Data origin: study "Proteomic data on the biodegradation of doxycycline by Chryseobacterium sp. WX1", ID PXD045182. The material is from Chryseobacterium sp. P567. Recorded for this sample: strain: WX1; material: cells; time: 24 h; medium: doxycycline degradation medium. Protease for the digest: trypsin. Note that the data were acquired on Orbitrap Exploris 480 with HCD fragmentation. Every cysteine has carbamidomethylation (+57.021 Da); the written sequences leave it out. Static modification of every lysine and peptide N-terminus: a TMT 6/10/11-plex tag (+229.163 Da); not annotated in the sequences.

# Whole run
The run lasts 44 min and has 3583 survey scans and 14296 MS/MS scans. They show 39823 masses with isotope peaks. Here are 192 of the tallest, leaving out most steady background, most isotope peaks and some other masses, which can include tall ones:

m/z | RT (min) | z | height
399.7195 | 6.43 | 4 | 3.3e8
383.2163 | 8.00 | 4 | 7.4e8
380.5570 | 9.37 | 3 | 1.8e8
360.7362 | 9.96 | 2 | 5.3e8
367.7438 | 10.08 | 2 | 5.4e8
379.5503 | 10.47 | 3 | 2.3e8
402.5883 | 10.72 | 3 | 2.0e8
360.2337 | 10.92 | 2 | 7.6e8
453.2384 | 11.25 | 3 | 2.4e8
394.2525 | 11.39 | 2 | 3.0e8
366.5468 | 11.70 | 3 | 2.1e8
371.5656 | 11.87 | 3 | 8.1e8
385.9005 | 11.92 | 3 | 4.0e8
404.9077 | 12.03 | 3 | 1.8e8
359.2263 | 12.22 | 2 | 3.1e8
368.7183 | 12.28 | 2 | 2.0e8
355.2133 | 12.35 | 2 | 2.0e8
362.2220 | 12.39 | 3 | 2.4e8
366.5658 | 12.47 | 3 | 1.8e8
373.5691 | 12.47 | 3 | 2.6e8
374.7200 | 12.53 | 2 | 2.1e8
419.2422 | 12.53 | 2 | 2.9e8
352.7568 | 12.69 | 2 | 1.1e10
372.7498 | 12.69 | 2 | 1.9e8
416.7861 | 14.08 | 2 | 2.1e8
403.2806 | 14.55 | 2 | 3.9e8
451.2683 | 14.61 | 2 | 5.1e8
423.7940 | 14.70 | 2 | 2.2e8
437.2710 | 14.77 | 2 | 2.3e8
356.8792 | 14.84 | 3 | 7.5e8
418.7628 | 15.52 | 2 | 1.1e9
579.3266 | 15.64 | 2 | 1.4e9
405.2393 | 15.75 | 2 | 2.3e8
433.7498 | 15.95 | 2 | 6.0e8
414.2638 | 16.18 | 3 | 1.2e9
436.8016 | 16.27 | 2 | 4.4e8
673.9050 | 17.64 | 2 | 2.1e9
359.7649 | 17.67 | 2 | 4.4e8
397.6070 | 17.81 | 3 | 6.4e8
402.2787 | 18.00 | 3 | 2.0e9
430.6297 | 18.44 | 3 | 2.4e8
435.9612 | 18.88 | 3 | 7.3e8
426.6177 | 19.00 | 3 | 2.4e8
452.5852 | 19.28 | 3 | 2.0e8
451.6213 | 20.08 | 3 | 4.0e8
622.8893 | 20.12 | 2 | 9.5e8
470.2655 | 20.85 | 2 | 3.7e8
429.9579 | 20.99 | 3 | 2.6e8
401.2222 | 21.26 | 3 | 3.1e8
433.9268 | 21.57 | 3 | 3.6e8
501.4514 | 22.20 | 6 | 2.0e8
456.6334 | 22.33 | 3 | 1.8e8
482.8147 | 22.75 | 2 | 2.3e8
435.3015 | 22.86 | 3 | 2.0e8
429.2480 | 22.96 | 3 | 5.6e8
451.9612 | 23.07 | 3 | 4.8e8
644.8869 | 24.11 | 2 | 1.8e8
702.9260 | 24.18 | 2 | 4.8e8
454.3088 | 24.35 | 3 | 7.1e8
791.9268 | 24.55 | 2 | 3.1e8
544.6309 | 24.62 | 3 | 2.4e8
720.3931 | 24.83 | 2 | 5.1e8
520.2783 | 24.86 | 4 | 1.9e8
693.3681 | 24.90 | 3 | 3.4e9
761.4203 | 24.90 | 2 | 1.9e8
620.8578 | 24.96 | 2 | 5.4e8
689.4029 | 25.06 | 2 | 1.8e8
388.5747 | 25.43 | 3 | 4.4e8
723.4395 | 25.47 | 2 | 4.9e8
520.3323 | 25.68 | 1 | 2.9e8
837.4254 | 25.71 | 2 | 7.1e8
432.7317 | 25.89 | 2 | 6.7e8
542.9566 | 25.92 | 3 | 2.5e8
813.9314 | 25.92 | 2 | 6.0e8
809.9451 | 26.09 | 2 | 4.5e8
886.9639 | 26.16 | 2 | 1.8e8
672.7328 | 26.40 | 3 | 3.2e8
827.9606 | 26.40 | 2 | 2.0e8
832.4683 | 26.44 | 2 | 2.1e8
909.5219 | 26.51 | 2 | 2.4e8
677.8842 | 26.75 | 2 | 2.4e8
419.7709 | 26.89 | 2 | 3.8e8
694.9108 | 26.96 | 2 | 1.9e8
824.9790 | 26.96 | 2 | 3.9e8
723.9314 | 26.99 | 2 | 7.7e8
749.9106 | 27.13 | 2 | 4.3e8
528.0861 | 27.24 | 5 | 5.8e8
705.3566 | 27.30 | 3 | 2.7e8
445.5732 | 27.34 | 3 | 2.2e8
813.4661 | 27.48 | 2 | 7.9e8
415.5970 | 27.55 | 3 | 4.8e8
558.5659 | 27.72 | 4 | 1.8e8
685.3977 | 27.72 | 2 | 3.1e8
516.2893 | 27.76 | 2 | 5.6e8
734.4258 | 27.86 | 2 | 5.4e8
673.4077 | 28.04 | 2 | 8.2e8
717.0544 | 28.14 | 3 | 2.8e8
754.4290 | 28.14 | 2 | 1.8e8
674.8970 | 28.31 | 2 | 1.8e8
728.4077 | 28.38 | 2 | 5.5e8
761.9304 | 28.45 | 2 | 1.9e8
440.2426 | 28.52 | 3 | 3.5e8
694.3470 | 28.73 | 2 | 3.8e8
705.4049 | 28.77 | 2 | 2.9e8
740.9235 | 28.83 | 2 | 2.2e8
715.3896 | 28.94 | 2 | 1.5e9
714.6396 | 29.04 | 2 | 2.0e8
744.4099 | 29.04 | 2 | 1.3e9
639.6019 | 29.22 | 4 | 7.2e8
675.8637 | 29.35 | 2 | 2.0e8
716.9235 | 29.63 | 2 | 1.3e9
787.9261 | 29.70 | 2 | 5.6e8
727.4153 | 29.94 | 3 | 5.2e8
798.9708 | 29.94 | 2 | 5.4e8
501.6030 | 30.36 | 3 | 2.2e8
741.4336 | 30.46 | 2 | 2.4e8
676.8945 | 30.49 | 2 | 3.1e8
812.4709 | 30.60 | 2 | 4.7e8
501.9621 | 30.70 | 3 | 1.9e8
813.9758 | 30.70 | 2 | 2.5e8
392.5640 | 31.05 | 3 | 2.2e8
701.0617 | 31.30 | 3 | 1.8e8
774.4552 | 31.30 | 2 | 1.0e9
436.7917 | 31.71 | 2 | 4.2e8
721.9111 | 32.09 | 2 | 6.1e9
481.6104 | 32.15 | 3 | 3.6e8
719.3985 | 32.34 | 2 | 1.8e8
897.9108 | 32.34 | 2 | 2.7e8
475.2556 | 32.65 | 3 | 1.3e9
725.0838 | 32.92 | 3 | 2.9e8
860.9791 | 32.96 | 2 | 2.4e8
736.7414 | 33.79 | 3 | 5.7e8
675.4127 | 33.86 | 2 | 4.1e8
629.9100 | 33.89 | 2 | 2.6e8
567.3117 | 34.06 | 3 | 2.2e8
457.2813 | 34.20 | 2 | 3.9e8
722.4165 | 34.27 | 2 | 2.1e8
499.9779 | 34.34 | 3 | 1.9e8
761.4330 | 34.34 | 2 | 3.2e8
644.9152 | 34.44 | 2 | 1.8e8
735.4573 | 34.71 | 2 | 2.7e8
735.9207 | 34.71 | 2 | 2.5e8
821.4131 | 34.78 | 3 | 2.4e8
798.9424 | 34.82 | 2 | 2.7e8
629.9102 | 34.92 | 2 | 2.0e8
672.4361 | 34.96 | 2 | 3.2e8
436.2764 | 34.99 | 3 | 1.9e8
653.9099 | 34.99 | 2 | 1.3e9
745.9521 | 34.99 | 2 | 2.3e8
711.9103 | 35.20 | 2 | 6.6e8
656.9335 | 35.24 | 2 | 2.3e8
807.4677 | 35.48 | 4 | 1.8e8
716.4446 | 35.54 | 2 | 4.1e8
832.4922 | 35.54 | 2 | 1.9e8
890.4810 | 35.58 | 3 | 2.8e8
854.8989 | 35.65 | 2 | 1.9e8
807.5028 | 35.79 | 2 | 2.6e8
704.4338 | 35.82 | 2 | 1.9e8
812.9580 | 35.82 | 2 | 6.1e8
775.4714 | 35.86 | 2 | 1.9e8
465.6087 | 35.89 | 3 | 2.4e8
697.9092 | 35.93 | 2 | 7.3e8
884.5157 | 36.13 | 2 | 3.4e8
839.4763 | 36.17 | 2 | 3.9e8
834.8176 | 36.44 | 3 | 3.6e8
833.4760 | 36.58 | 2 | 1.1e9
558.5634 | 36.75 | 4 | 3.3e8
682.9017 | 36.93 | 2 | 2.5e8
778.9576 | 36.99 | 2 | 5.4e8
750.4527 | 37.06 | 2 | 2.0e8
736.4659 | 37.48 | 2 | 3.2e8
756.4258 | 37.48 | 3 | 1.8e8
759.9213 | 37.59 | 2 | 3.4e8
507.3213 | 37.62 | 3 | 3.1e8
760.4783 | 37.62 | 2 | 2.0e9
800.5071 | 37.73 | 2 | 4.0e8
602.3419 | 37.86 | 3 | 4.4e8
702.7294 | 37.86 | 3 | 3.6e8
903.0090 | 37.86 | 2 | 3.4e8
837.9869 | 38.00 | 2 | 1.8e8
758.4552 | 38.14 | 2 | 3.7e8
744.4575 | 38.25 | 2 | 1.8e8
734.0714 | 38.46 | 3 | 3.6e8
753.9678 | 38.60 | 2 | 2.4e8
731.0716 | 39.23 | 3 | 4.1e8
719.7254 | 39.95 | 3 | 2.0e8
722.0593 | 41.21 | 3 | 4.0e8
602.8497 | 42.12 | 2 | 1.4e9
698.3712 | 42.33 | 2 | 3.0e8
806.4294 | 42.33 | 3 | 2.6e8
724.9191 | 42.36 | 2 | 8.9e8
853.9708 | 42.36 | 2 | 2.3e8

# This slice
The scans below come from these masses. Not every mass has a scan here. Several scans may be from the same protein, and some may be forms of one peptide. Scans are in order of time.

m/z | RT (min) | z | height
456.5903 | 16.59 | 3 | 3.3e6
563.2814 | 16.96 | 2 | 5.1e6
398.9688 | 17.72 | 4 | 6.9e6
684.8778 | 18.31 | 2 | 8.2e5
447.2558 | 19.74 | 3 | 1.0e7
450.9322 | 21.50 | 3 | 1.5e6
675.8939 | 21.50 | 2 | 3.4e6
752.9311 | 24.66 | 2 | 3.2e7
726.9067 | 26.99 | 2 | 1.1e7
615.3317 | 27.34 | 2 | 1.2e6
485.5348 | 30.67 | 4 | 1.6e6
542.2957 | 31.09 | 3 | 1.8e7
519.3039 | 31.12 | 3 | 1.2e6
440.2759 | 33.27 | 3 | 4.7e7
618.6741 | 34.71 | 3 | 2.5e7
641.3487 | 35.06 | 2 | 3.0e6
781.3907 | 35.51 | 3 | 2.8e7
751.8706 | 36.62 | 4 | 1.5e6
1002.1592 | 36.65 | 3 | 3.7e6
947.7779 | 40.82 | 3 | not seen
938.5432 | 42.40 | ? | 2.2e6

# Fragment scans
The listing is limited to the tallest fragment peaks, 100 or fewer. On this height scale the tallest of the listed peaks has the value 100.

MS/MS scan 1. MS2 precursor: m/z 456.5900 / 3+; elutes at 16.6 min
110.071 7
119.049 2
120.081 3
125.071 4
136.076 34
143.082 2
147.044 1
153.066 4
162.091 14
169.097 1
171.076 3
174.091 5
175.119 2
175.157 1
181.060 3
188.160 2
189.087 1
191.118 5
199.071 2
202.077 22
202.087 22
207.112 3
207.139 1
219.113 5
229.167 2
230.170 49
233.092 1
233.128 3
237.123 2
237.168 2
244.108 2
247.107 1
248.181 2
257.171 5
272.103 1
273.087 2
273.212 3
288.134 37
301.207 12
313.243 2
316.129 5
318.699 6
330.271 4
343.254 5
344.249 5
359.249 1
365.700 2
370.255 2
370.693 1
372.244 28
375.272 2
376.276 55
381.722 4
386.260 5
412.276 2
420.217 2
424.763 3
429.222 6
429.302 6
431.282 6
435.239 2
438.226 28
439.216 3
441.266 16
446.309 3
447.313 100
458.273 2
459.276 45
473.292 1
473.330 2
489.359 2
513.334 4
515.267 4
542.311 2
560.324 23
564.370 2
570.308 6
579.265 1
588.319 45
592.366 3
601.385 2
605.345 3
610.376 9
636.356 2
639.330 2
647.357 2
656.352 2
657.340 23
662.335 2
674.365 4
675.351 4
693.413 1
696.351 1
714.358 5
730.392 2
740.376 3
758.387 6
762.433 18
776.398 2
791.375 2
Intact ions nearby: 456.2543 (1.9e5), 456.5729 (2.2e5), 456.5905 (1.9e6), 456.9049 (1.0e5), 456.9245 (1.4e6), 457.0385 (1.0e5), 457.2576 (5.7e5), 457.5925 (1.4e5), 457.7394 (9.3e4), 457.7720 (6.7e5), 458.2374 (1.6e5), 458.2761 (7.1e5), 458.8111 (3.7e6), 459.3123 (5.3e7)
Proposed peptide: no confident match

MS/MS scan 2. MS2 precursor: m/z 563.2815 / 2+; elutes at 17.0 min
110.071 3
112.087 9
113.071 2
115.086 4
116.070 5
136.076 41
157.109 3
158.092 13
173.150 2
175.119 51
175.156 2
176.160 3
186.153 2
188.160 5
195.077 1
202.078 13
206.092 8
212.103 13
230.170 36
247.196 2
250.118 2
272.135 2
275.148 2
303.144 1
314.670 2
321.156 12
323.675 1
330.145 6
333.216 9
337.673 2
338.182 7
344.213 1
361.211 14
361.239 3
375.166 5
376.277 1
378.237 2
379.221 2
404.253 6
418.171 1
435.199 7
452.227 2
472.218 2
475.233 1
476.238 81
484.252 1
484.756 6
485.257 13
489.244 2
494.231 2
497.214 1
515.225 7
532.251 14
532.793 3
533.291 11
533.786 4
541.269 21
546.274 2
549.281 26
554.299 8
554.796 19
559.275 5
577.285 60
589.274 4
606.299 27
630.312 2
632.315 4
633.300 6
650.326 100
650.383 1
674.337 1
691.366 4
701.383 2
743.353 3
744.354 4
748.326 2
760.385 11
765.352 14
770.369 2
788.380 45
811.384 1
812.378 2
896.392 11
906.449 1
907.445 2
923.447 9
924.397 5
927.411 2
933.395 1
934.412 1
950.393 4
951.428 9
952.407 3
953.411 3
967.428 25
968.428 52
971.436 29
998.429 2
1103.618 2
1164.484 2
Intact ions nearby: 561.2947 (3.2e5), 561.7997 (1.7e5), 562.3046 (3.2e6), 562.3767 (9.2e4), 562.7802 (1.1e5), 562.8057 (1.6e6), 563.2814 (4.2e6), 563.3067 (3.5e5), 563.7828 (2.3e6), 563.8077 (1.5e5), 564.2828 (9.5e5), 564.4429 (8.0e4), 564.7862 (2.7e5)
Proposed peptide: MDTPNYR 99%
Protein: IraD/Gp25-like domain-containing protein (EG352_04170, A0A1Z3W0Q5, Chryseobacterium indologenes)
Explained peaks: 650.33 -> y5; 476.24 -> b2; 577.29 -> b3; 175.12 -> y1; 788.38 -> b5; 136.08 -> immonium Y; 230.17 -> whole tag; 549.28 -> y4; 532.25 -> y4-NH3; 765.35 -> y6; 361.21 -> b1; 158.09 -> y1-NH3; 212.10 -> internal PN; 321.16 -> y2-NH3; 760.39 -> a5; 112.09 -> immonium R-NH3; 333.22 -> a1; 338.18 -> y2; 435.20 -> y3-NH3; 633.30 -> y5-NH3; 375.17 -> internal PNY; 559.28 -> b3-H2O; 632.32 -> y5-H2O; 157.11 -> y1-H2O; 748.33 -> y6-NH3; 452.23 -> y3; 770.37 -> b5-H2O; 674.34 -> b4; 934.41 -> b6-NH3

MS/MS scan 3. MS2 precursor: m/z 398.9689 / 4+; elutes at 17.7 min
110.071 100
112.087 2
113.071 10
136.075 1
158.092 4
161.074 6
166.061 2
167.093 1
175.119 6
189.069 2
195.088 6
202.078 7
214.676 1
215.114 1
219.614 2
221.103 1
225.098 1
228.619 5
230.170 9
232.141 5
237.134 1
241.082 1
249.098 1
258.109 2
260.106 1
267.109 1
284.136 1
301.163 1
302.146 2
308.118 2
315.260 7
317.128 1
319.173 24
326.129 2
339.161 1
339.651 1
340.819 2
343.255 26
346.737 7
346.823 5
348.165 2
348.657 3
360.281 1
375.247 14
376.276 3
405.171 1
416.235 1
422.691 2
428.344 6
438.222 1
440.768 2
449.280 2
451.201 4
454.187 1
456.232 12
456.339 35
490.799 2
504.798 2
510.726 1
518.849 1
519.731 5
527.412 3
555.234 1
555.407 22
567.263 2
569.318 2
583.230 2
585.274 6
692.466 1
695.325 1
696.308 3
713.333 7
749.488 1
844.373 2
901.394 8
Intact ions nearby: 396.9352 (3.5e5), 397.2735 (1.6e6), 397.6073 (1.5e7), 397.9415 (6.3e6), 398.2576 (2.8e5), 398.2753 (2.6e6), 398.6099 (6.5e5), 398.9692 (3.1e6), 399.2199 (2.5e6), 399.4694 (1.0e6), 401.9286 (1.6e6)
Proposed peptide: LIVHGMQEHSGR 99%
Protein: Alpha/beta fold hydrolase (EU348_16885, A0A411DQW9, Chryseobacterium indologenes)
Explained peaks: 110.07 -> immonium H; 456.34 -> b2; 343.26 -> b1; 319.17 -> y3; 555.41 -> b3; 375.25 -> b5^2+; 456.23 -> y4; 230.17 -> whole tag; 901.39 -> y8; 713.33 -> y6; 346.74 -> b4^2+; 315.26 -> a1; 585.27 -> y5; 161.07 -> internal GM-CO; 175.12 -> y1; 195.09 -> internal HG; 428.34 -> a2; 519.73 -> y9^2+; 232.14 -> y2; 228.62 -> y4^2+; 346.82 -> y9^3+; 451.20 -> y8^2+; 158.09 -> y1-NH3; 696.31 -> y6-NH3; 348.66 -> y6-NH3^2+; 527.41 -> a3; 504.80 -> b7^2+; 189.07 -> internal GM; 440.77 -> b6^2+; 844.37 -> y7; 348.17 -> y6-H2O^2+; 567.26 -> y5-H2O; 422.69 -> y7^2+; 569.32 -> b8^2+; 258.11 -> internal QE; 326.13 -> internal HGM; 112.09 -> immonium R-NH3; 302.15 -> y3-NH3; 219.61 -> y4-H2O^2+; 215.11 -> y2-NH3; 317.13 -> internal GMQ; 167.09 -> internal HG-CO; 454.19 -> internal HGMQ; 267.11 -> internal EH; 510.73 -> y9-H2O^2+; 284.14 -> y5-H2O^2+; 301.16 -> y3-H2O; 225.10 -> internal HS; 237.13 -> internal VH; 692.47 -> b4; 438.22 -> y4-H2O; 249.10 -> internal EH-H2O; 749.49 -> b5; 695.33 -> y6-H2O; 260.11 -> internal MQ

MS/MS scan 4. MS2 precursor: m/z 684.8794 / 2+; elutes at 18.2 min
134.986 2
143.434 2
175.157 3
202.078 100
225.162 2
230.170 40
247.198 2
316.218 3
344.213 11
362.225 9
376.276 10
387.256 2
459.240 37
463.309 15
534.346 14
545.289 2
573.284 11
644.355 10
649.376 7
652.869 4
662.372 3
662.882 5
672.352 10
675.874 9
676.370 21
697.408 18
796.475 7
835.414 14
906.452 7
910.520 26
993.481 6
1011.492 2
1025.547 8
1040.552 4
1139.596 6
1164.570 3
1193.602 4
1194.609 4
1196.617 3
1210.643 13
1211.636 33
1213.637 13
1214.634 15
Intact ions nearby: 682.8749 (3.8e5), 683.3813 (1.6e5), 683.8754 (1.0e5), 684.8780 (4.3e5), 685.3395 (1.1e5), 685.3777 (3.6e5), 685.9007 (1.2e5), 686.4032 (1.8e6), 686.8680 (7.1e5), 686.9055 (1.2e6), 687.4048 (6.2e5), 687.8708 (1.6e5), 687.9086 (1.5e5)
Proposed peptide: NDNVSAYK 70%
Protein: N-acetyl-gamma-glutamyl-phosphate reductase (argC, A0AAJ1R0L1, Chryseobacterium gambrini), if the peptide is right
Explained peaks: 230.17 -> whole tag; 459.24 -> b2; 910.52 -> y6; 676.37 -> p-NH3^2+; 697.41 -> y4; 344.21 -> b1; 573.28 -> b3; 644.36 -> a4; 672.35 -> b4; 376.28 -> y1; 675.87 -> p-H2O^2+; 1025.55 -> y7; 796.48 -> y5; 993.48 -> b7; 316.22 -> a1; 545.29 -> a3

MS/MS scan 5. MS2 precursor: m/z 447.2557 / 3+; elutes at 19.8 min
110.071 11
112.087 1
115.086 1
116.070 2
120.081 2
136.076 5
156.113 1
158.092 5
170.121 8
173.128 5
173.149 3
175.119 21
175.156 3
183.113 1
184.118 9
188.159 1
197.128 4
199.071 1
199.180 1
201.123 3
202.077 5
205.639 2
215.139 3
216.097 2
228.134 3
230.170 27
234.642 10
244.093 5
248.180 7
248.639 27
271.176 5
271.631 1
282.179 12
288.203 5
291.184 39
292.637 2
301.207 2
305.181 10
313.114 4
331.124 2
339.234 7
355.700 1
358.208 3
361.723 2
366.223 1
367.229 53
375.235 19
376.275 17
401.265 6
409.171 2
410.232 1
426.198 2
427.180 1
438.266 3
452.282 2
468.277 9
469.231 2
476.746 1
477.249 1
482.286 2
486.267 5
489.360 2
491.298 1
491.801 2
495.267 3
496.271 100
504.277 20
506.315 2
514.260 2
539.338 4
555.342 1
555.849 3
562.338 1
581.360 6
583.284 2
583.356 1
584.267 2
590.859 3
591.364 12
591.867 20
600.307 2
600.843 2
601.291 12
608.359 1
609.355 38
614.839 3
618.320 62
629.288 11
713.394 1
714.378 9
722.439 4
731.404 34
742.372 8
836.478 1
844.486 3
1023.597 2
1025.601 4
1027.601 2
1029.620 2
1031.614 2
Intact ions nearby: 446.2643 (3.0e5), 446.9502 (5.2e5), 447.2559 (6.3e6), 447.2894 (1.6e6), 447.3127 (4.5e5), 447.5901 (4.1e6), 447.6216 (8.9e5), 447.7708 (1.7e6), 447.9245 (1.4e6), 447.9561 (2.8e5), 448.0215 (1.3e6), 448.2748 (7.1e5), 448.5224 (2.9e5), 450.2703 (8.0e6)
Proposed peptide: HEILNESIR 99%
Protein: Alpha/beta fold hydrolase (EU348_16885, A0A411DQW9, Chryseobacterium indologenes)
Explained peaks: 496.27 -> b2; 618.32 -> y5; 367.23 -> b1; 609.36 -> b3; 731.40 -> y6; 230.17 -> whole tag; 248.64 -> b2^2+; 175.12 -> y1; 504.28 -> y4; 375.24 -> y3; 601.29 -> y5-NH3; 110.07 -> immonium H; 305.18 -> b3^2+; 714.38 -> y6-NH3; 184.12 -> b1^2+; 468.28 -> a2; 339.23 -> a1; 581.36 -> a3; 288.20 -> y2; 486.27 -> y4-H2O; 271.18 -> y2-NH3; 244.09 -> internal NE; 158.09 -> y1-NH3; 173.13 -> internal SI-CO; 722.44 -> b4; 313.11 -> internal NES-H2O; 358.21 -> y3-NH3; 201.12 -> internal SI; 844.49 -> y7; 228.13 -> internal LN; 600.31 -> y5-H2O; 361.72 -> b4^2+; 331.12 -> internal NES; 216.10 -> internal NE-CO; 112.09 -> immonium R-NH3; 713.39 -> y6-H2O; 410.23 -> b5-NH3^2+; 836.48 -> b5; 183.11 -> internal SI-H2O

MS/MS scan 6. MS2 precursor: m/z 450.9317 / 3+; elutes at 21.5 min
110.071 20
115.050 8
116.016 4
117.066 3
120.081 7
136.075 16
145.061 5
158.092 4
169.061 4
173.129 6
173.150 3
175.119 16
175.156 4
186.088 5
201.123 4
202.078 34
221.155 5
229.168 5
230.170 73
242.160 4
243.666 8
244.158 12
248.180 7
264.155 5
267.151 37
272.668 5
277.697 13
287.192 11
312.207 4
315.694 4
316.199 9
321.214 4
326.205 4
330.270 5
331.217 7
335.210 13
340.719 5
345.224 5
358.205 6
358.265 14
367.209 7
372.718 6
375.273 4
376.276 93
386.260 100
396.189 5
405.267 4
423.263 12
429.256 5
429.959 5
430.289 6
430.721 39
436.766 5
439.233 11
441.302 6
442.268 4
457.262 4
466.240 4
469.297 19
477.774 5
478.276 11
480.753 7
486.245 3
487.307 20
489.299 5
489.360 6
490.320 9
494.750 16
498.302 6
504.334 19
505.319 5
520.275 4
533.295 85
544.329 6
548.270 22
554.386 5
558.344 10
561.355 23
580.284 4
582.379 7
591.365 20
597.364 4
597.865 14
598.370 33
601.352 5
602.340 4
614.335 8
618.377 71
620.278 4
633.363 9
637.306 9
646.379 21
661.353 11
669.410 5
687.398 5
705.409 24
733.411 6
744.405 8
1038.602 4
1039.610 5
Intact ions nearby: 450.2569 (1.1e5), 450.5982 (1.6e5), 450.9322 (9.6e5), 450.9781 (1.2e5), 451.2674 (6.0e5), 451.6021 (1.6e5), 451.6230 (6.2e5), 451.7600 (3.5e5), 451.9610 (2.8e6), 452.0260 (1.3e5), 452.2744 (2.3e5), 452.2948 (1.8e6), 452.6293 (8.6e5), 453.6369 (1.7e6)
Proposed peptide: GVM[Oxidation]LSGGQK 99%
Protein: ABC transporter ATP-binding protein (EG352_12650, A0AAD1DW51, Chryseobacterium indologenes)
Explained peaks: 386.26 -> b2; 376.28 -> y1; 533.30 -> b3; 230.17 -> whole tag; 618.38 -> y4; 705.41 -> y5; 561.36 -> y3; 646.38 -> b4; 487.31 -> y2-NH3; 504.33 -> y2; 469.30 -> b3-CH4SO; 358.27 -> a2; 244.16 -> y2-NH3^2+; 287.19 -> b1; 115.05 -> internal GG; 582.38 -> b4-CH4SO; 544.33 -> y3-NH3; 733.41 -> b5; 173.13 -> internal LS-CO; 145.06 -> internal SG; 272.67 -> y3-NH3^2+; 186.09 -> internal GQ; 687.40 -> y5-H2O; 601.35 -> y4-NH3; 669.41 -> b5-CH4SO; 158.09 -> internal GQ-CO; 201.12 -> internal LS; 117.07 -> internal SG-CO

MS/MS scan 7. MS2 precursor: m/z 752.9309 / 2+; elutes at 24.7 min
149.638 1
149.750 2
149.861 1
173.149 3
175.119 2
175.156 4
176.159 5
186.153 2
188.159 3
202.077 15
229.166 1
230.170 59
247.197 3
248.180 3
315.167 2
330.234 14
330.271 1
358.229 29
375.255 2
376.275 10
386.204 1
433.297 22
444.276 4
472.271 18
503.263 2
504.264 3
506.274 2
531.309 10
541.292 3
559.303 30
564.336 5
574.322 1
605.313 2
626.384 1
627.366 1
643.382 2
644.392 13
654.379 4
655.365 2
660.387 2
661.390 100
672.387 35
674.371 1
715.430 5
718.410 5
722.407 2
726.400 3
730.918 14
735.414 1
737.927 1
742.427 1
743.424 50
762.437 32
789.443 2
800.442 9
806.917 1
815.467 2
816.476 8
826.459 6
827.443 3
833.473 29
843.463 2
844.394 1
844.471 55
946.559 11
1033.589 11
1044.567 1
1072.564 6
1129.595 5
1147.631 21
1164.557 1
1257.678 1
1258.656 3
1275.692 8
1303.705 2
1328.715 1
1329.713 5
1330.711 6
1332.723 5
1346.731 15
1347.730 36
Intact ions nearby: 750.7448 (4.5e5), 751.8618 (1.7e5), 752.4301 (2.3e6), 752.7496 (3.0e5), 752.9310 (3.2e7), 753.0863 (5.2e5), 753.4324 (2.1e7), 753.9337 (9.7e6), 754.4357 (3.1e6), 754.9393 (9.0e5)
Proposed peptide: QNSLATPMGK 99%
Protein: Cytochrome C biogenesis protein CcsB (EU348_22100, A0A411DTT0, Chryseobacterium indologenes)
Explained peaks: 661.39 -> y4; 230.17 -> whole tag; 844.47 -> b6; 743.42 -> b5; 672.39 -> b4; 762.44 -> y5; 559.30 -> b3; 358.23 -> b1; 833.47 -> y6; 433.30 -> y2; 1147.63 -> y9; 472.27 -> b2; 330.23 -> a1; 644.39 -> a4; 946.56 -> y7; 1033.59 -> y8; 376.28 -> y1; 531.31 -> a3; 816.48 -> a6; 1072.56 -> b8; 826.46 -> b6-H2O; 564.34 -> y3; 715.43 -> a5; 1129.60 -> b9; 444.28 -> a2; 654.38 -> b4-H2O; 541.29 -> b3-H2O; 827.44 -> b6-NH3; 726.40 -> b5-NH3; 815.47 -> y6-H2O; 643.38 -> y4-H2O; 655.37 -> b4-NH3; 315.17 -> internal NSL; 1044.57 -> a8; 574.32 -> y9^2+; 386.20 -> internal NSLA

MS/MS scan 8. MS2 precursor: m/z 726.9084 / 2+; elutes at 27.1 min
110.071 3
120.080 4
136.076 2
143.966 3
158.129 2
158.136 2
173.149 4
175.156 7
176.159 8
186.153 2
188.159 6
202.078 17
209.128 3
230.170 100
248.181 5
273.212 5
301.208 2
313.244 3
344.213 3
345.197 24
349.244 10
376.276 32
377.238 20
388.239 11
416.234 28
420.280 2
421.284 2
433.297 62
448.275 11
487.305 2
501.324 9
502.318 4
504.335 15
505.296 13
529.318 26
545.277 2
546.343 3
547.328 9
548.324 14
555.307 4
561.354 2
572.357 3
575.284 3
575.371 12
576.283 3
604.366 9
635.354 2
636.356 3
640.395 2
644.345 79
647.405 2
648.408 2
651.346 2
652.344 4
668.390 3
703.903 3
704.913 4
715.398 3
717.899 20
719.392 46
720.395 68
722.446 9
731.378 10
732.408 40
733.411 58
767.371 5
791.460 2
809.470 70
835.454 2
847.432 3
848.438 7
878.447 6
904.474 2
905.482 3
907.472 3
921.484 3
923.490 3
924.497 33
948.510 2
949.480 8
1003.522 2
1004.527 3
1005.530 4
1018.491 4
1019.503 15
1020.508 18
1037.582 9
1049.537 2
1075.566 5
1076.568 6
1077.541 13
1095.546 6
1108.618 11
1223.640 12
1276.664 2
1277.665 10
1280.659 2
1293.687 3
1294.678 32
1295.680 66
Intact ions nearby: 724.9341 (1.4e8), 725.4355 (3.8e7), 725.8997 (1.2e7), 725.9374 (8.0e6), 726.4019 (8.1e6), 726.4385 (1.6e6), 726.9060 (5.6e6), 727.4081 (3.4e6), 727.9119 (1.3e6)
Proposed peptide: DALN[Deamidated]SFAQK 99%
Protein: Uncharacterized protein (EG352_01640, A0A1Z3VZE6, Chryseobacterium indologenes)
Explained peaks: 230.17 -> whole tag; 644.35 -> b4; 809.47 -> y5; 924.50 -> y6; 376.28 -> y1; 416.23 -> b2; 529.32 -> b3; 345.20 -> b1; 717.90 -> p-H2O^2+; 504.34 -> y2; 1077.54 -> b8; 575.37 -> y3; 1108.62 -> y8; 388.24 -> a2; 731.38 -> b5; 501.32 -> a3; 1037.58 -> y7; 722.45 -> y4; 949.48 -> b7; 878.45 -> b6; 120.08 -> immonium F; 907.47 -> y6-NH3; 921.48 -> a7; 487.31 -> y2-NH3; 791.46 -> y5-H2O

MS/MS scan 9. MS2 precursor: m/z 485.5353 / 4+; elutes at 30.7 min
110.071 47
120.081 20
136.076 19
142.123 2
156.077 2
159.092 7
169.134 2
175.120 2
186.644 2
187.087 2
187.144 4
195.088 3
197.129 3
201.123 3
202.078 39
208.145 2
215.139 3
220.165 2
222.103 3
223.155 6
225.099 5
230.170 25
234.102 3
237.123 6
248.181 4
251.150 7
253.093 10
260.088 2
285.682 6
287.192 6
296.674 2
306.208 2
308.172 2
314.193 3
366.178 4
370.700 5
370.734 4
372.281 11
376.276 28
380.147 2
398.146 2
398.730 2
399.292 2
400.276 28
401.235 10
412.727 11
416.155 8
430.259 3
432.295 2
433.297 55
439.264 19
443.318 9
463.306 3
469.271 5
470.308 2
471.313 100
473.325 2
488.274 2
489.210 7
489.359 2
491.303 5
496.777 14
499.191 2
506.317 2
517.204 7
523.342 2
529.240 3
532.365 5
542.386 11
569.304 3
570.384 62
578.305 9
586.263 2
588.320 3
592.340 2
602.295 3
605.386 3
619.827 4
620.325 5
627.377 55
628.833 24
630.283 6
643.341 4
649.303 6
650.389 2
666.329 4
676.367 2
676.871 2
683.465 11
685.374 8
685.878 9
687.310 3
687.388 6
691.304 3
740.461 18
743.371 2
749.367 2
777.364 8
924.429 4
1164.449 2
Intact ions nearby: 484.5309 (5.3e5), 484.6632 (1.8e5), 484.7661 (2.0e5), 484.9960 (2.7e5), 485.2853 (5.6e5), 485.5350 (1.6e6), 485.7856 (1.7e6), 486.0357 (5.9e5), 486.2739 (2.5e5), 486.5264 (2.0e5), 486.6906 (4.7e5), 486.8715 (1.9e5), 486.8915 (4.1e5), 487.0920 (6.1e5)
Proposed peptide: GIAVLTYDHLGHGK 99%
Protein: Alpha/beta fold hydrolase (EU348_16885, A0A411DQW9, Chryseobacterium indologenes)
Explained peaks: 471.31 -> b3; 570.38 -> b4; 433.30 -> y2; 627.38 -> y4; 110.07 -> immonium H; 400.28 -> b2; 376.28 -> y1; 230.17 -> whole tag; 628.83 -> y9^2+; 136.08 -> immonium Y; 439.26 -> y6^2+; 740.46 -> y5; 496.78 -> y7^2+; 542.39 -> a4; 683.47 -> b5; 372.28 -> a2; 253.09 -> internal DH; 578.31 -> y8^2+; 443.32 -> a3; 416.16 -> internal YDH; 251.15 -> internal HL; 517.20 -> internal TYDH; 223.16 -> internal HL-CO; 285.68 -> y3^2+; 287.19 -> b1; 225.10 -> internal DH-CO; 620.33 -> y9-NH3^2+; 370.73 -> y5^2+; 187.14 -> internal LT-CO; 366.18 -> internal DHL; 619.83 -> y9-H2O^2+; 197.13 -> internal LT-H2O; 314.19 -> y4^2+; 529.24 -> internal YDHL; 215.14 -> internal LT; 569.30 -> y8-H2O^2+; 195.09 -> internal GH; 676.87 -> y10-H2O^2+ 13C; 380.15 -> internal TYD; 308.17 -> internal HLG; 676.37 -> y10-H2O^2+

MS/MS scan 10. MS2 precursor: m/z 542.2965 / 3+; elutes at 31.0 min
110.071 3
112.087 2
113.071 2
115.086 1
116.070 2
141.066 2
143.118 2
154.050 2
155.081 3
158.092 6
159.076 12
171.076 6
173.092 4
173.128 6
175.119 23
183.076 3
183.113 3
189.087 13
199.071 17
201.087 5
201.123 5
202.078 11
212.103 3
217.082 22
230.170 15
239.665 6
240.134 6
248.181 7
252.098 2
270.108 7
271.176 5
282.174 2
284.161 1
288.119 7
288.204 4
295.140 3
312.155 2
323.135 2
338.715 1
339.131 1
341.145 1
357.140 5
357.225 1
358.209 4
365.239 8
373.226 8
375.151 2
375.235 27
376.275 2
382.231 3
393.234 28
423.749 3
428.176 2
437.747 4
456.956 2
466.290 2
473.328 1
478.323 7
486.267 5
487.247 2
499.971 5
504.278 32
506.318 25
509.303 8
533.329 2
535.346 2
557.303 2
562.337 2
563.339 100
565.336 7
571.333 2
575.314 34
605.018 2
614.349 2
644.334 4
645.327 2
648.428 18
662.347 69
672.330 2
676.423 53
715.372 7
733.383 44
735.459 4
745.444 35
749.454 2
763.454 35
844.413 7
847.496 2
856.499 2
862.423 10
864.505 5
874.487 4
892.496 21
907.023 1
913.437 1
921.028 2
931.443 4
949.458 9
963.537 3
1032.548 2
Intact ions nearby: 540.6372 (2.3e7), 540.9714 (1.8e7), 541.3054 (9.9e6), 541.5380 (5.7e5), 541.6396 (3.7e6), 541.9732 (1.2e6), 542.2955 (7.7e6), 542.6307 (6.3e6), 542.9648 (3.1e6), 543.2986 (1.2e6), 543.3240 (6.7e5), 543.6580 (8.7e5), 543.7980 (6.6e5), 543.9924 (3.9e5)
Proposed peptide: YLGLSEASAESIR 50% / YIGLSEASAESLR 50%
The I/L forms fit the peaks equally well.
Protein: Aldo/keto reductase (EU348_09665, A0A411DM72, Chryseobacterium indologenes)
Explained peaks (best match): 563.34 -> b3; 662.35 -> y6; 676.42 -> b4; 733.38 -> y7; 763.45 -> b5; 745.44 -> b5-H2O; 575.31 -> y5; 504.28 -> y4; 393.23 -> b1; 375.24 -> y3; 506.32 -> b2; 175.12 -> y1; 217.08 -> internal SE; 892.50 -> b6; 648.43 -> a4; 199.07 -> internal SE-H2O; 230.17 -> whole tag; 189.09 -> internal SE-CO; 159.08 -> internal AS; 862.42 -> y8; 949.46 -> y9; 365.24 -> a1; 288.12 -> internal SEA; 715.37 -> y7-H2O; 844.41 -> y8-H2O; 270.11 -> internal SEA-H2O; 478.32 -> a2; 158.09 -> y1-NH3; 173.13 -> internal LS-CO; 201.12 -> internal LS; 271.18 -> y2-NH3; 486.27 -> y4-H2O; 864.51 -> a6; 201.09 -> internal EA; 358.21 -> y3-NH3; 288.20 -> y2; 173.09 -> internal EA-CO; 874.49 -> b6-H2O; 931.44 -> y9-H2O; 644.33 -> y6-H2O; 735.46 -> a5; 183.11 -> internal LS-H2O; 183.08 -> internal EA-H2O; 963.54 -> b7; 375.15 -> internal SEAS; 487.25 -> y4-NH3; 535.35 -> a3; 1032.55 -> b8-H2O; 141.07 -> internal AS-H2O; 112.09 -> immonium R-NH3; 557.30 -> y5-H2O; 357.23 -> y3-H2O

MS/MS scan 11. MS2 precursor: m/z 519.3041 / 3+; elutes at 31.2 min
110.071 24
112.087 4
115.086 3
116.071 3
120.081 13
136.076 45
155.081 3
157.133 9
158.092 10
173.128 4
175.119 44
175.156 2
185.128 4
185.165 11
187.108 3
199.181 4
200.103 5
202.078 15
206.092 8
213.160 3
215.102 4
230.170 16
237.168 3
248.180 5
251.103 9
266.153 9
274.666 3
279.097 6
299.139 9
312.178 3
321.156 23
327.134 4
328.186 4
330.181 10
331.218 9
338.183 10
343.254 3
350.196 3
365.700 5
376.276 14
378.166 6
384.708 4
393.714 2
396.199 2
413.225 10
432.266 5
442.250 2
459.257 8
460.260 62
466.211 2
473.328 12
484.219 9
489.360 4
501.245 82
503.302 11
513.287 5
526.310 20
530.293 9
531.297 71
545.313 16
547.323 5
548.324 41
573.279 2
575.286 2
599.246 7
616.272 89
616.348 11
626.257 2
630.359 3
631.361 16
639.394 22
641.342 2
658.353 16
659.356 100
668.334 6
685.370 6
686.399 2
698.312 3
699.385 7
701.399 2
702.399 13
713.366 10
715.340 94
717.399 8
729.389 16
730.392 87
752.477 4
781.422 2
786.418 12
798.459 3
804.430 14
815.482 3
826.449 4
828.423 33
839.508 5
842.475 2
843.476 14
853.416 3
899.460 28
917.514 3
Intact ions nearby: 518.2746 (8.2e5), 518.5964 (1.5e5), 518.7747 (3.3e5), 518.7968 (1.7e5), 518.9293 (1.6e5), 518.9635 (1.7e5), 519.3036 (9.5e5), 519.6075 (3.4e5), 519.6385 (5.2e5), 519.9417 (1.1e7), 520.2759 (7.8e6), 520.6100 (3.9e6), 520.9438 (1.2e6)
Proposed peptide: ISN[Deamidated]ATSIIITHR 98%
Protein: ABC transporter ATP-binding protein (EG352_12650, A0AAD1DW51, Chryseobacterium indologenes)
Explained peaks: 175.12 -> y1; 110.07 -> immonium H; 639.39 -> y5; 526.31 -> y4; 545.31 -> b3; 230.17 -> whole tag; 804.43 -> b6; 786.42 -> b6-H2O; 616.35 -> b4; 413.23 -> y3; 158.09 -> y1-NH3; 717.40 -> b5; 699.39 -> b5-H2O; 839.51 -> y7; 752.48 -> y6; 112.09 -> immonium R-NH3; 917.51 -> b7; 343.25 -> b1; 312.18 -> y2; 396.20 -> y3-NH3

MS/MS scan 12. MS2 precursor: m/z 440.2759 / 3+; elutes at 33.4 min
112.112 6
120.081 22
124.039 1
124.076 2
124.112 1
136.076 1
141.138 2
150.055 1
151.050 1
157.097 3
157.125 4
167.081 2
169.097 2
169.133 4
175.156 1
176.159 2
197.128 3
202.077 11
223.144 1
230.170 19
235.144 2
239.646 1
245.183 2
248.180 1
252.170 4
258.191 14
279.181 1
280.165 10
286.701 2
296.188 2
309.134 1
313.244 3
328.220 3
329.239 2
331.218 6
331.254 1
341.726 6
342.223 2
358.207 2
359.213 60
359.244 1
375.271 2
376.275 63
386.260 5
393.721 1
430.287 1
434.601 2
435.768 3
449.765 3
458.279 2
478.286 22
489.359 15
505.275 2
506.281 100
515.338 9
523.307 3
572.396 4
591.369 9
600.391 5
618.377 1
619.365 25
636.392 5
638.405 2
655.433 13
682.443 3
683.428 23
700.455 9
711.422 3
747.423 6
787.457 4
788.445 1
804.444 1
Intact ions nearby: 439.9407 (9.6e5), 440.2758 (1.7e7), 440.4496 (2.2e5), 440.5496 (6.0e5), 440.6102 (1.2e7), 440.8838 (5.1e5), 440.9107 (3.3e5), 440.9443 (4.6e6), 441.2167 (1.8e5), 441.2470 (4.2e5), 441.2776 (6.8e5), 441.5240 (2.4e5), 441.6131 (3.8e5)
Proposed peptide: EFIQT[Dehydrated]LK 90%
Protein: Protein translocase subunit SecY (secY, A0A1Z3W7D4, Chryseobacterium indologenes)
Explained peaks: 506.28 -> b2; 376.28 -> y1; 359.21 -> b1; 619.37 -> b3; 683.43 -> y4-NH3; 120.08 -> immonium F; 478.29 -> a2; 230.17 -> whole tag; 489.36 -> y2; 700.46 -> y4; 591.37 -> a3; 341.73 -> y4-H2O^2+; 747.42 -> b4; 331.22 -> a1; 572.40 -> y3; 169.13 -> internal T[Dehydrated]L-CO; 682.44 -> y4-H2O; 197.13 -> internal T[Dehydrated]L; 286.70 -> y3^2+; 245.18 -> y2^2+; 434.60 -> p-NH3^3+

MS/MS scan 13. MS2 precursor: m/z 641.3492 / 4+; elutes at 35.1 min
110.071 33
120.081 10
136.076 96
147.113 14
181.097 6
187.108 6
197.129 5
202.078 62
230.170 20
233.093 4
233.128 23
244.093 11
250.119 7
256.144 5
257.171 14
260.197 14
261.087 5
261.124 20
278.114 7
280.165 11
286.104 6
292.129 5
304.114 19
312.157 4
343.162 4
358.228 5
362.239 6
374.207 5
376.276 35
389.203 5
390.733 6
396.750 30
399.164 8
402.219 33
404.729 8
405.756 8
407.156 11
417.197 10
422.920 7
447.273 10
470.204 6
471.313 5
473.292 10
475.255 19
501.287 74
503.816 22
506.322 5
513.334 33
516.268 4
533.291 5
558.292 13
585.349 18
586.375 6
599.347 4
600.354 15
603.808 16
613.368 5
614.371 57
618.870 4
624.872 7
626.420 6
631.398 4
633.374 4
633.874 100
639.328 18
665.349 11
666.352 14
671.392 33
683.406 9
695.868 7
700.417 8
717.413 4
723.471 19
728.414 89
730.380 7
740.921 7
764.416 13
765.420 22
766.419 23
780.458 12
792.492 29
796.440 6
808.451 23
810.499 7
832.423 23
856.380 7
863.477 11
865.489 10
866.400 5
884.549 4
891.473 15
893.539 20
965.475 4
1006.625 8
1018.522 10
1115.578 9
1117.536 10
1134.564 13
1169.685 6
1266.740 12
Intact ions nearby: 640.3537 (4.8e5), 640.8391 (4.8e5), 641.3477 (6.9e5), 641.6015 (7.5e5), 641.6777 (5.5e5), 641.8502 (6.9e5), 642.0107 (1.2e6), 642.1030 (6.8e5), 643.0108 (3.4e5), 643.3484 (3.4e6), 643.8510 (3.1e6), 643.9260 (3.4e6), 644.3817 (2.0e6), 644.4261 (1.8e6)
Proposed peptide: GDVLNYQDIPYLMSPLHK picked at isotope +1 98%
Protein: a variant or close relative of Cytochrome C biogenesis protein CcsB (EU348_22100, A0A411DTT0, Chryseobacterium indologenes)
Explained peaks: 136.08 -> immonium Y; 728.41 -> b5; 501.29 -> b3; 614.37 -> b4; 376.28 -> y1; 402.22 -> b2; 513.33 -> y2; 110.07 -> immonium H; 396.75 -> y5-H2O^2+; 792.49 -> y5-H2O; 233.13 -> internal PY-CO; 230.17 -> whole tag; 261.12 -> internal PY; 723.47 -> y4; 891.47 -> b6; 257.17 -> y2^2+; 1134.56 -> b8; 244.09 -> internal QD; 863.48 -> a6; 407.16 -> internal YQD; 473.29 -> a3; 1117.54 -> b8-NH3; 700.42 -> a5; 405.76 -> y5^2+; 250.12 -> internal NY-CO; 278.11 -> internal NY; 810.50 -> y5; 586.38 -> a4; 626.42 -> y3; 362.24 -> y4^2+; 292.13 -> internal YQ; 374.21 -> internal IPY

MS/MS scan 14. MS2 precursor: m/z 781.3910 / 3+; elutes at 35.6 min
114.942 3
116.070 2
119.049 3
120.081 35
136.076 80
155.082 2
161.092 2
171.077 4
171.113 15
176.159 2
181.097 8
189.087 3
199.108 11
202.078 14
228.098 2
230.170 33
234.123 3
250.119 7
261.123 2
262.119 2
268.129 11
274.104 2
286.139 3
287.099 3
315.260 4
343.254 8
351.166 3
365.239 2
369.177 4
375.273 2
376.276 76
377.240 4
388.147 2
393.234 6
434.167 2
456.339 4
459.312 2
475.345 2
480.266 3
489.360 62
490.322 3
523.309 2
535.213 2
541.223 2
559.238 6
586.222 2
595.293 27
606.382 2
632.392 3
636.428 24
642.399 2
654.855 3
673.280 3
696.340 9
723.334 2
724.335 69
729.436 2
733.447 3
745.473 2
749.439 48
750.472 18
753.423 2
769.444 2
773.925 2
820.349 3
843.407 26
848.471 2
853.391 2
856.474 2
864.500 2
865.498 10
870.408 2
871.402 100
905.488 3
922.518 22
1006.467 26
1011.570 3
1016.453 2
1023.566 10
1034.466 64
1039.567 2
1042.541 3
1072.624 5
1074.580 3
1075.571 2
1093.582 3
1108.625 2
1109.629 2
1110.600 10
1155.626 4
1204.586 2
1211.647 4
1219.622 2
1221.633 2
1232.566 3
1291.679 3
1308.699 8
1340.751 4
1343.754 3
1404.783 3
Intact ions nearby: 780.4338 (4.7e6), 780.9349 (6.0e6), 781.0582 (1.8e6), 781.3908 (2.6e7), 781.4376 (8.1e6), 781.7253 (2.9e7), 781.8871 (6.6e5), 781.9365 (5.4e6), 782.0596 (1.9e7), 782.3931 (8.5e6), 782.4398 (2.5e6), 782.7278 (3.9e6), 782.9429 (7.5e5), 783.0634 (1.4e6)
Proposed peptide: YSDEFYPTSTGDNFIK 99%
Protein: Peptidase M14 (EU348_02670, A0A411DIB6, Chryseobacterium indologenes)
Explained peaks: 871.40 -> b5; 136.08 -> immonium Y; 376.28 -> y1; 724.34 -> b4; 1034.47 -> b6; 489.36 -> y2; 120.08 -> immonium F; 230.17 -> whole tag; 595.29 -> b3; 1006.47 -> a6; 843.41 -> a5; 636.43 -> y3; 922.52 -> y6; 750.47 -> y4; 171.11 -> internal PT-CO; 268.13 -> internal PTS-H2O; 199.11 -> internal PT; 865.50 -> y5; 1110.60 -> y8; 1023.57 -> y7; 696.34 -> a4; 181.10 -> internal PT-H2O; 1308.70 -> y10; 393.23 -> b1; 559.24 -> internal PTSTGD; 1211.65 -> y9; 171.08 -> internal TS-H2O; 1232.57 -> b8; 733.45 -> y4-NH3; 189.09 -> internal TS; 654.86 -> y10^2+; 480.27 -> b2; 1291.68 -> y10-NH3; 234.12 -> internal NF-CO; 905.49 -> y6-NH3; 286.14 -> internal PTS; 287.10 -> internal GDN; 1093.58 -> y8-NH3; 365.24 -> a1; 274.10 -> internal TGD; 388.15 -> internal TGDN; 161.09 -> internal TS-CO; 434.17 -> internal GDNF; 853.39 -> b5-H2O; 261.12 -> internal YP; 262.12 -> internal NF; 848.47 -> y5-NH3; 1016.45 -> b6-H2O

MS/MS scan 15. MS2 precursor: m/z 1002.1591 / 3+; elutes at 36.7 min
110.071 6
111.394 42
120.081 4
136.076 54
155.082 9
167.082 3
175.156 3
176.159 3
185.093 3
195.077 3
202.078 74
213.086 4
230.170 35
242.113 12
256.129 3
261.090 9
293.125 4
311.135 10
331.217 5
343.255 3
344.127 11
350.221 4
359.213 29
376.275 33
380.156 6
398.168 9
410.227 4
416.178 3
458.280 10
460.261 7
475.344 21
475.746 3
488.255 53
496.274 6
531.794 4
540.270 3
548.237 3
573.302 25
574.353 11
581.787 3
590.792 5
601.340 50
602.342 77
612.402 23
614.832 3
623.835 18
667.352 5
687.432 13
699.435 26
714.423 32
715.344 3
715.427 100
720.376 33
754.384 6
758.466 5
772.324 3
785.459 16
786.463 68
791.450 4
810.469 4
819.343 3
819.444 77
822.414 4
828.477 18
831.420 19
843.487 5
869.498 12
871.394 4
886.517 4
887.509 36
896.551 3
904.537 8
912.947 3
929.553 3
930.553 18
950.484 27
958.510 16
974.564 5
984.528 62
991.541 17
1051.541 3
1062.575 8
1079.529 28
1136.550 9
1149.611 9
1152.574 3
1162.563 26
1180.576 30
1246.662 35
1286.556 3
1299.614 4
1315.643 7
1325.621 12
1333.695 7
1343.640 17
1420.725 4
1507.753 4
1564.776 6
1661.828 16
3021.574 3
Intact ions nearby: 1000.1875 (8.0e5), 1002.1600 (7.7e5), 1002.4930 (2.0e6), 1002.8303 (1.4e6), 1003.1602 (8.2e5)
Proposed peptide: LDDFVMETYPGSSSPSAYESHVK 99%
Protein: Cytochrome C biogenesis protein CcsB (EU348_22100, A0A411DTT0, Chryseobacterium indologenes)
Explained peaks: 819.44 -> b5; 136.08 -> immonium Y; 1246.66 -> y9; 230.17 -> whole tag; 376.28 -> y1; 720.38 -> b4; 1180.58 -> b8; 1079.53 -> b7; 950.48 -> b6; 1162.56 -> b8-H2O; 699.44 -> y4; 573.30 -> b3; 612.40 -> y3; 475.34 -> y2; 831.42 -> y14^2+; 623.84 -> y9^2+; 828.48 -> y5; 1343.64 -> b9; 991.54 -> y6; 1661.83 -> y14; 1325.62 -> b9-H2O; 242.11 -> internal PGS; 458.28 -> b2; 261.09 -> internal ME; 1149.61 -> y8; 155.08 -> internal PG; 1062.58 -> y7; 1315.64 -> a9; 1333.70 -> y10; 496.27 -> y6^2+; 754.38 -> y12^2+; 1564.78 -> y13; 110.07 -> immonium H; 667.35 -> y10^2+; 810.47 -> y5-H2O; 791.45 -> a5; 120.08 -> immonium F; 822.41 -> y14-H2O^2+; 350.22 -> y4^2+; 1420.73 -> y11; 1507.75 -> y12; 531.79 -> y7^2+; 416.18 -> internal PGSSS; 912.95 -> y15^2+; 548.24 -> internal PSAYE; 1152.57 -> a8; 185.09 -> internal SP; 256.13 -> internal PSA; 614.83 -> y9-H2O^2+; 343.26 -> b1; 167.08 -> internal SP-H2O

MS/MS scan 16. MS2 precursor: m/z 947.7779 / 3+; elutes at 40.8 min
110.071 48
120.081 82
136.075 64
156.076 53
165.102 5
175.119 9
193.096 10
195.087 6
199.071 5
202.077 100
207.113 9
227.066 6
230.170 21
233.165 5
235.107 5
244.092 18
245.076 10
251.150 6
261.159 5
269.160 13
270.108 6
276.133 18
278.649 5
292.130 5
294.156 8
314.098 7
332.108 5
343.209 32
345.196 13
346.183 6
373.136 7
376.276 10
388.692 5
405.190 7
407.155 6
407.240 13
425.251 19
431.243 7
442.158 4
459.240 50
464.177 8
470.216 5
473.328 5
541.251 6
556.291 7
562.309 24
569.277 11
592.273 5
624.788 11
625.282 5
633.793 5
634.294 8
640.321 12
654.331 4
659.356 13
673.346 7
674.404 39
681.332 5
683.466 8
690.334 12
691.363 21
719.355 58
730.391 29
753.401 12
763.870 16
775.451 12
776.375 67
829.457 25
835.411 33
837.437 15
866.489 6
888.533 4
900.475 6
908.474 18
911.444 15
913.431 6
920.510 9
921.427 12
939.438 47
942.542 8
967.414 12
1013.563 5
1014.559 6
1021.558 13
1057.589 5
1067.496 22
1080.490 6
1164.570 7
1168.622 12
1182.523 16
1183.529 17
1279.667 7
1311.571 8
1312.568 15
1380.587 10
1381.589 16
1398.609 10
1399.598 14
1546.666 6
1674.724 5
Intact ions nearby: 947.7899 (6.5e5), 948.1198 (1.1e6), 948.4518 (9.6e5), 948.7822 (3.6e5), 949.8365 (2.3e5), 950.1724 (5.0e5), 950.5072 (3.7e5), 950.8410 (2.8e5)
Proposed peptide: DNPYGYQDESFQFIAFQHGVLH 90%
Protein: a variant or close relative of Glycogen synthase (glgA, A0A411DKZ4, Chryseobacterium indologenes)
Explained peaks: 120.08 -> immonium F; 776.38 -> b5; 136.08 -> immonium Y; 719.36 -> b4; 156.08 -> y1; 459.24 -> b2; 110.07 -> immonium H; 939.44 -> b6; 562.31 -> y5; 1067.50 -> b7; 230.17 -> whole tag; 691.36 -> a4; 425.25 -> y4; 276.13 -> internal FQ; 244.09 -> internal QD; 908.47 -> y8; 1183.53 -> b8 13C; 1182.52 -> b8; 1381.59 -> b10-H2O 13C; 911.44 -> a6; 837.44 -> y7; 1021.56 -> y9; 345.20 -> b1; 407.24 -> y4-H2O; 269.16 -> y2; 921.43 -> b6-H2O; 1168.62 -> y10; 1398.61 -> b10; 245.08 -> internal DE; 1380.59 -> b10-H2O; 207.11 -> internal SF-CO; 464.18 -> internal GYQD; 1311.57 -> b9; 294.16 -> internal HGV; 673.35 -> y6-NH3; 314.10 -> internal DES-H2O; 373.14 -> internal QDE; 556.29 -> b3; 1279.67 -> y11-NH3; 431.24 -> a2; 407.16 -> internal YQD; 227.07 -> internal DE-H2O; 195.09 -> internal HG; 251.15 -> y2-H2O; 332.11 -> internal DES; 292.13 -> internal YQ; 261.16 -> internal FI; 470.22 -> internal FQHG; 235.11 -> internal SF; 233.17 -> internal FI-CO

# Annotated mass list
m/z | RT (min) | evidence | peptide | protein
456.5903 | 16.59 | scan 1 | no label | -
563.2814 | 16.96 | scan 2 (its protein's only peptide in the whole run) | MDTPNYR | IraD/Gp25-like domain-containing protein (A0A1Z3W0Q5) (rests on one peptide)
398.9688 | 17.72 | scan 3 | LIVHGMQEHSGR | Alpha/beta fold hydrolase (A0A411DQW9)
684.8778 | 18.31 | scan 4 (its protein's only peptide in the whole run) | NDNVSAYK (uncertain) | argC, if the peptide is right (rests on one peptide)
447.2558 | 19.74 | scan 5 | HEILNESIR | Alpha/beta fold hydrolase (A0A411DQW9)
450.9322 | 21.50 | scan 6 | GVM[Oxidation]LSGGQK | ABC transporter ATP-binding protein (A0AAD1DW51)
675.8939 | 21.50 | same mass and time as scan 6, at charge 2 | GVM[Oxidation]LSGGQK | ABC transporter ATP-binding protein (A0AAD1DW51)
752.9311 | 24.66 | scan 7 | QNSLATPMGK | Cytochrome C biogenesis protein CcsB (A0A411DTT0)
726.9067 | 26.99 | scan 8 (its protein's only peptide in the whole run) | DALN[Deamidated]SFAQK | Uncharacterized protein (A0A1Z3VZE6) (rests on one peptide)
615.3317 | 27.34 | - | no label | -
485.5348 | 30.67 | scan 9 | GIAVLTYDHLGHGK | Alpha/beta fold hydrolase (A0A411DQW9)
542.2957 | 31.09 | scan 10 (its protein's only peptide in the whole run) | YLGLSEASAESIR (I or L uncertain) | Aldo/keto reductase (A0A411DM72) (rests on one peptide)
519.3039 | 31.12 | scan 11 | ISN[Deamidated]ATSIIITHR | ABC transporter ATP-binding protein (A0AAD1DW51)
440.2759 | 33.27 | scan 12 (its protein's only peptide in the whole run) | EFIQT[Dehydrated]LK | secY (rests on one peptide)
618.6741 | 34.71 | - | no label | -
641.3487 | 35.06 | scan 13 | GDVLNYQDIPYLMSPLHK picked at isotope +1 | a variant or close relative of Cytochrome C biogenesis protein CcsB (A0A411DTT0)
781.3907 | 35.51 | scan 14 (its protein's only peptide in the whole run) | YSDEFYPTSTGDNFIK | Peptidase M14 (A0A411DIB6) (rests on one peptide)
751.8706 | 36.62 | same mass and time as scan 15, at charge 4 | LDDFVMETYPGSSSPSAYESHVK | Cytochrome C biogenesis protein CcsB (A0A411DTT0)
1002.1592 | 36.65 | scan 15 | LDDFVMETYPGSSSPSAYESHVK | Cytochrome C biogenesis protein CcsB (A0A411DTT0)
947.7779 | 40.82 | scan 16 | DNPYGYQDESFQFIAFQHGVLH | a variant or close relative of glgA
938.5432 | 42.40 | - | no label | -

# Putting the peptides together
- Scans 3, 5 and 9: 3 peptides of Alpha/beta fold hydrolase (EU348_16885, A0A411DQW9, Chryseobacterium indologenes). These scans cover residues 37-48, 60-73 and 288-296 of its 315 residues.
- Scans 6 and 11: 2 peptides of ABC transporter ATP-binding protein (EG352_12650, A0AAD1DW51, Chryseobacterium indologenes). These scans cover residues 471-479 and 520-531 of its 553 residues.
- Scans 7, 13 and 15: 3 peptides of Cytochrome C biogenesis protein CcsB (EU348_22100, A0A411DTT0, Chryseobacterium indologenes) or of its close relatives.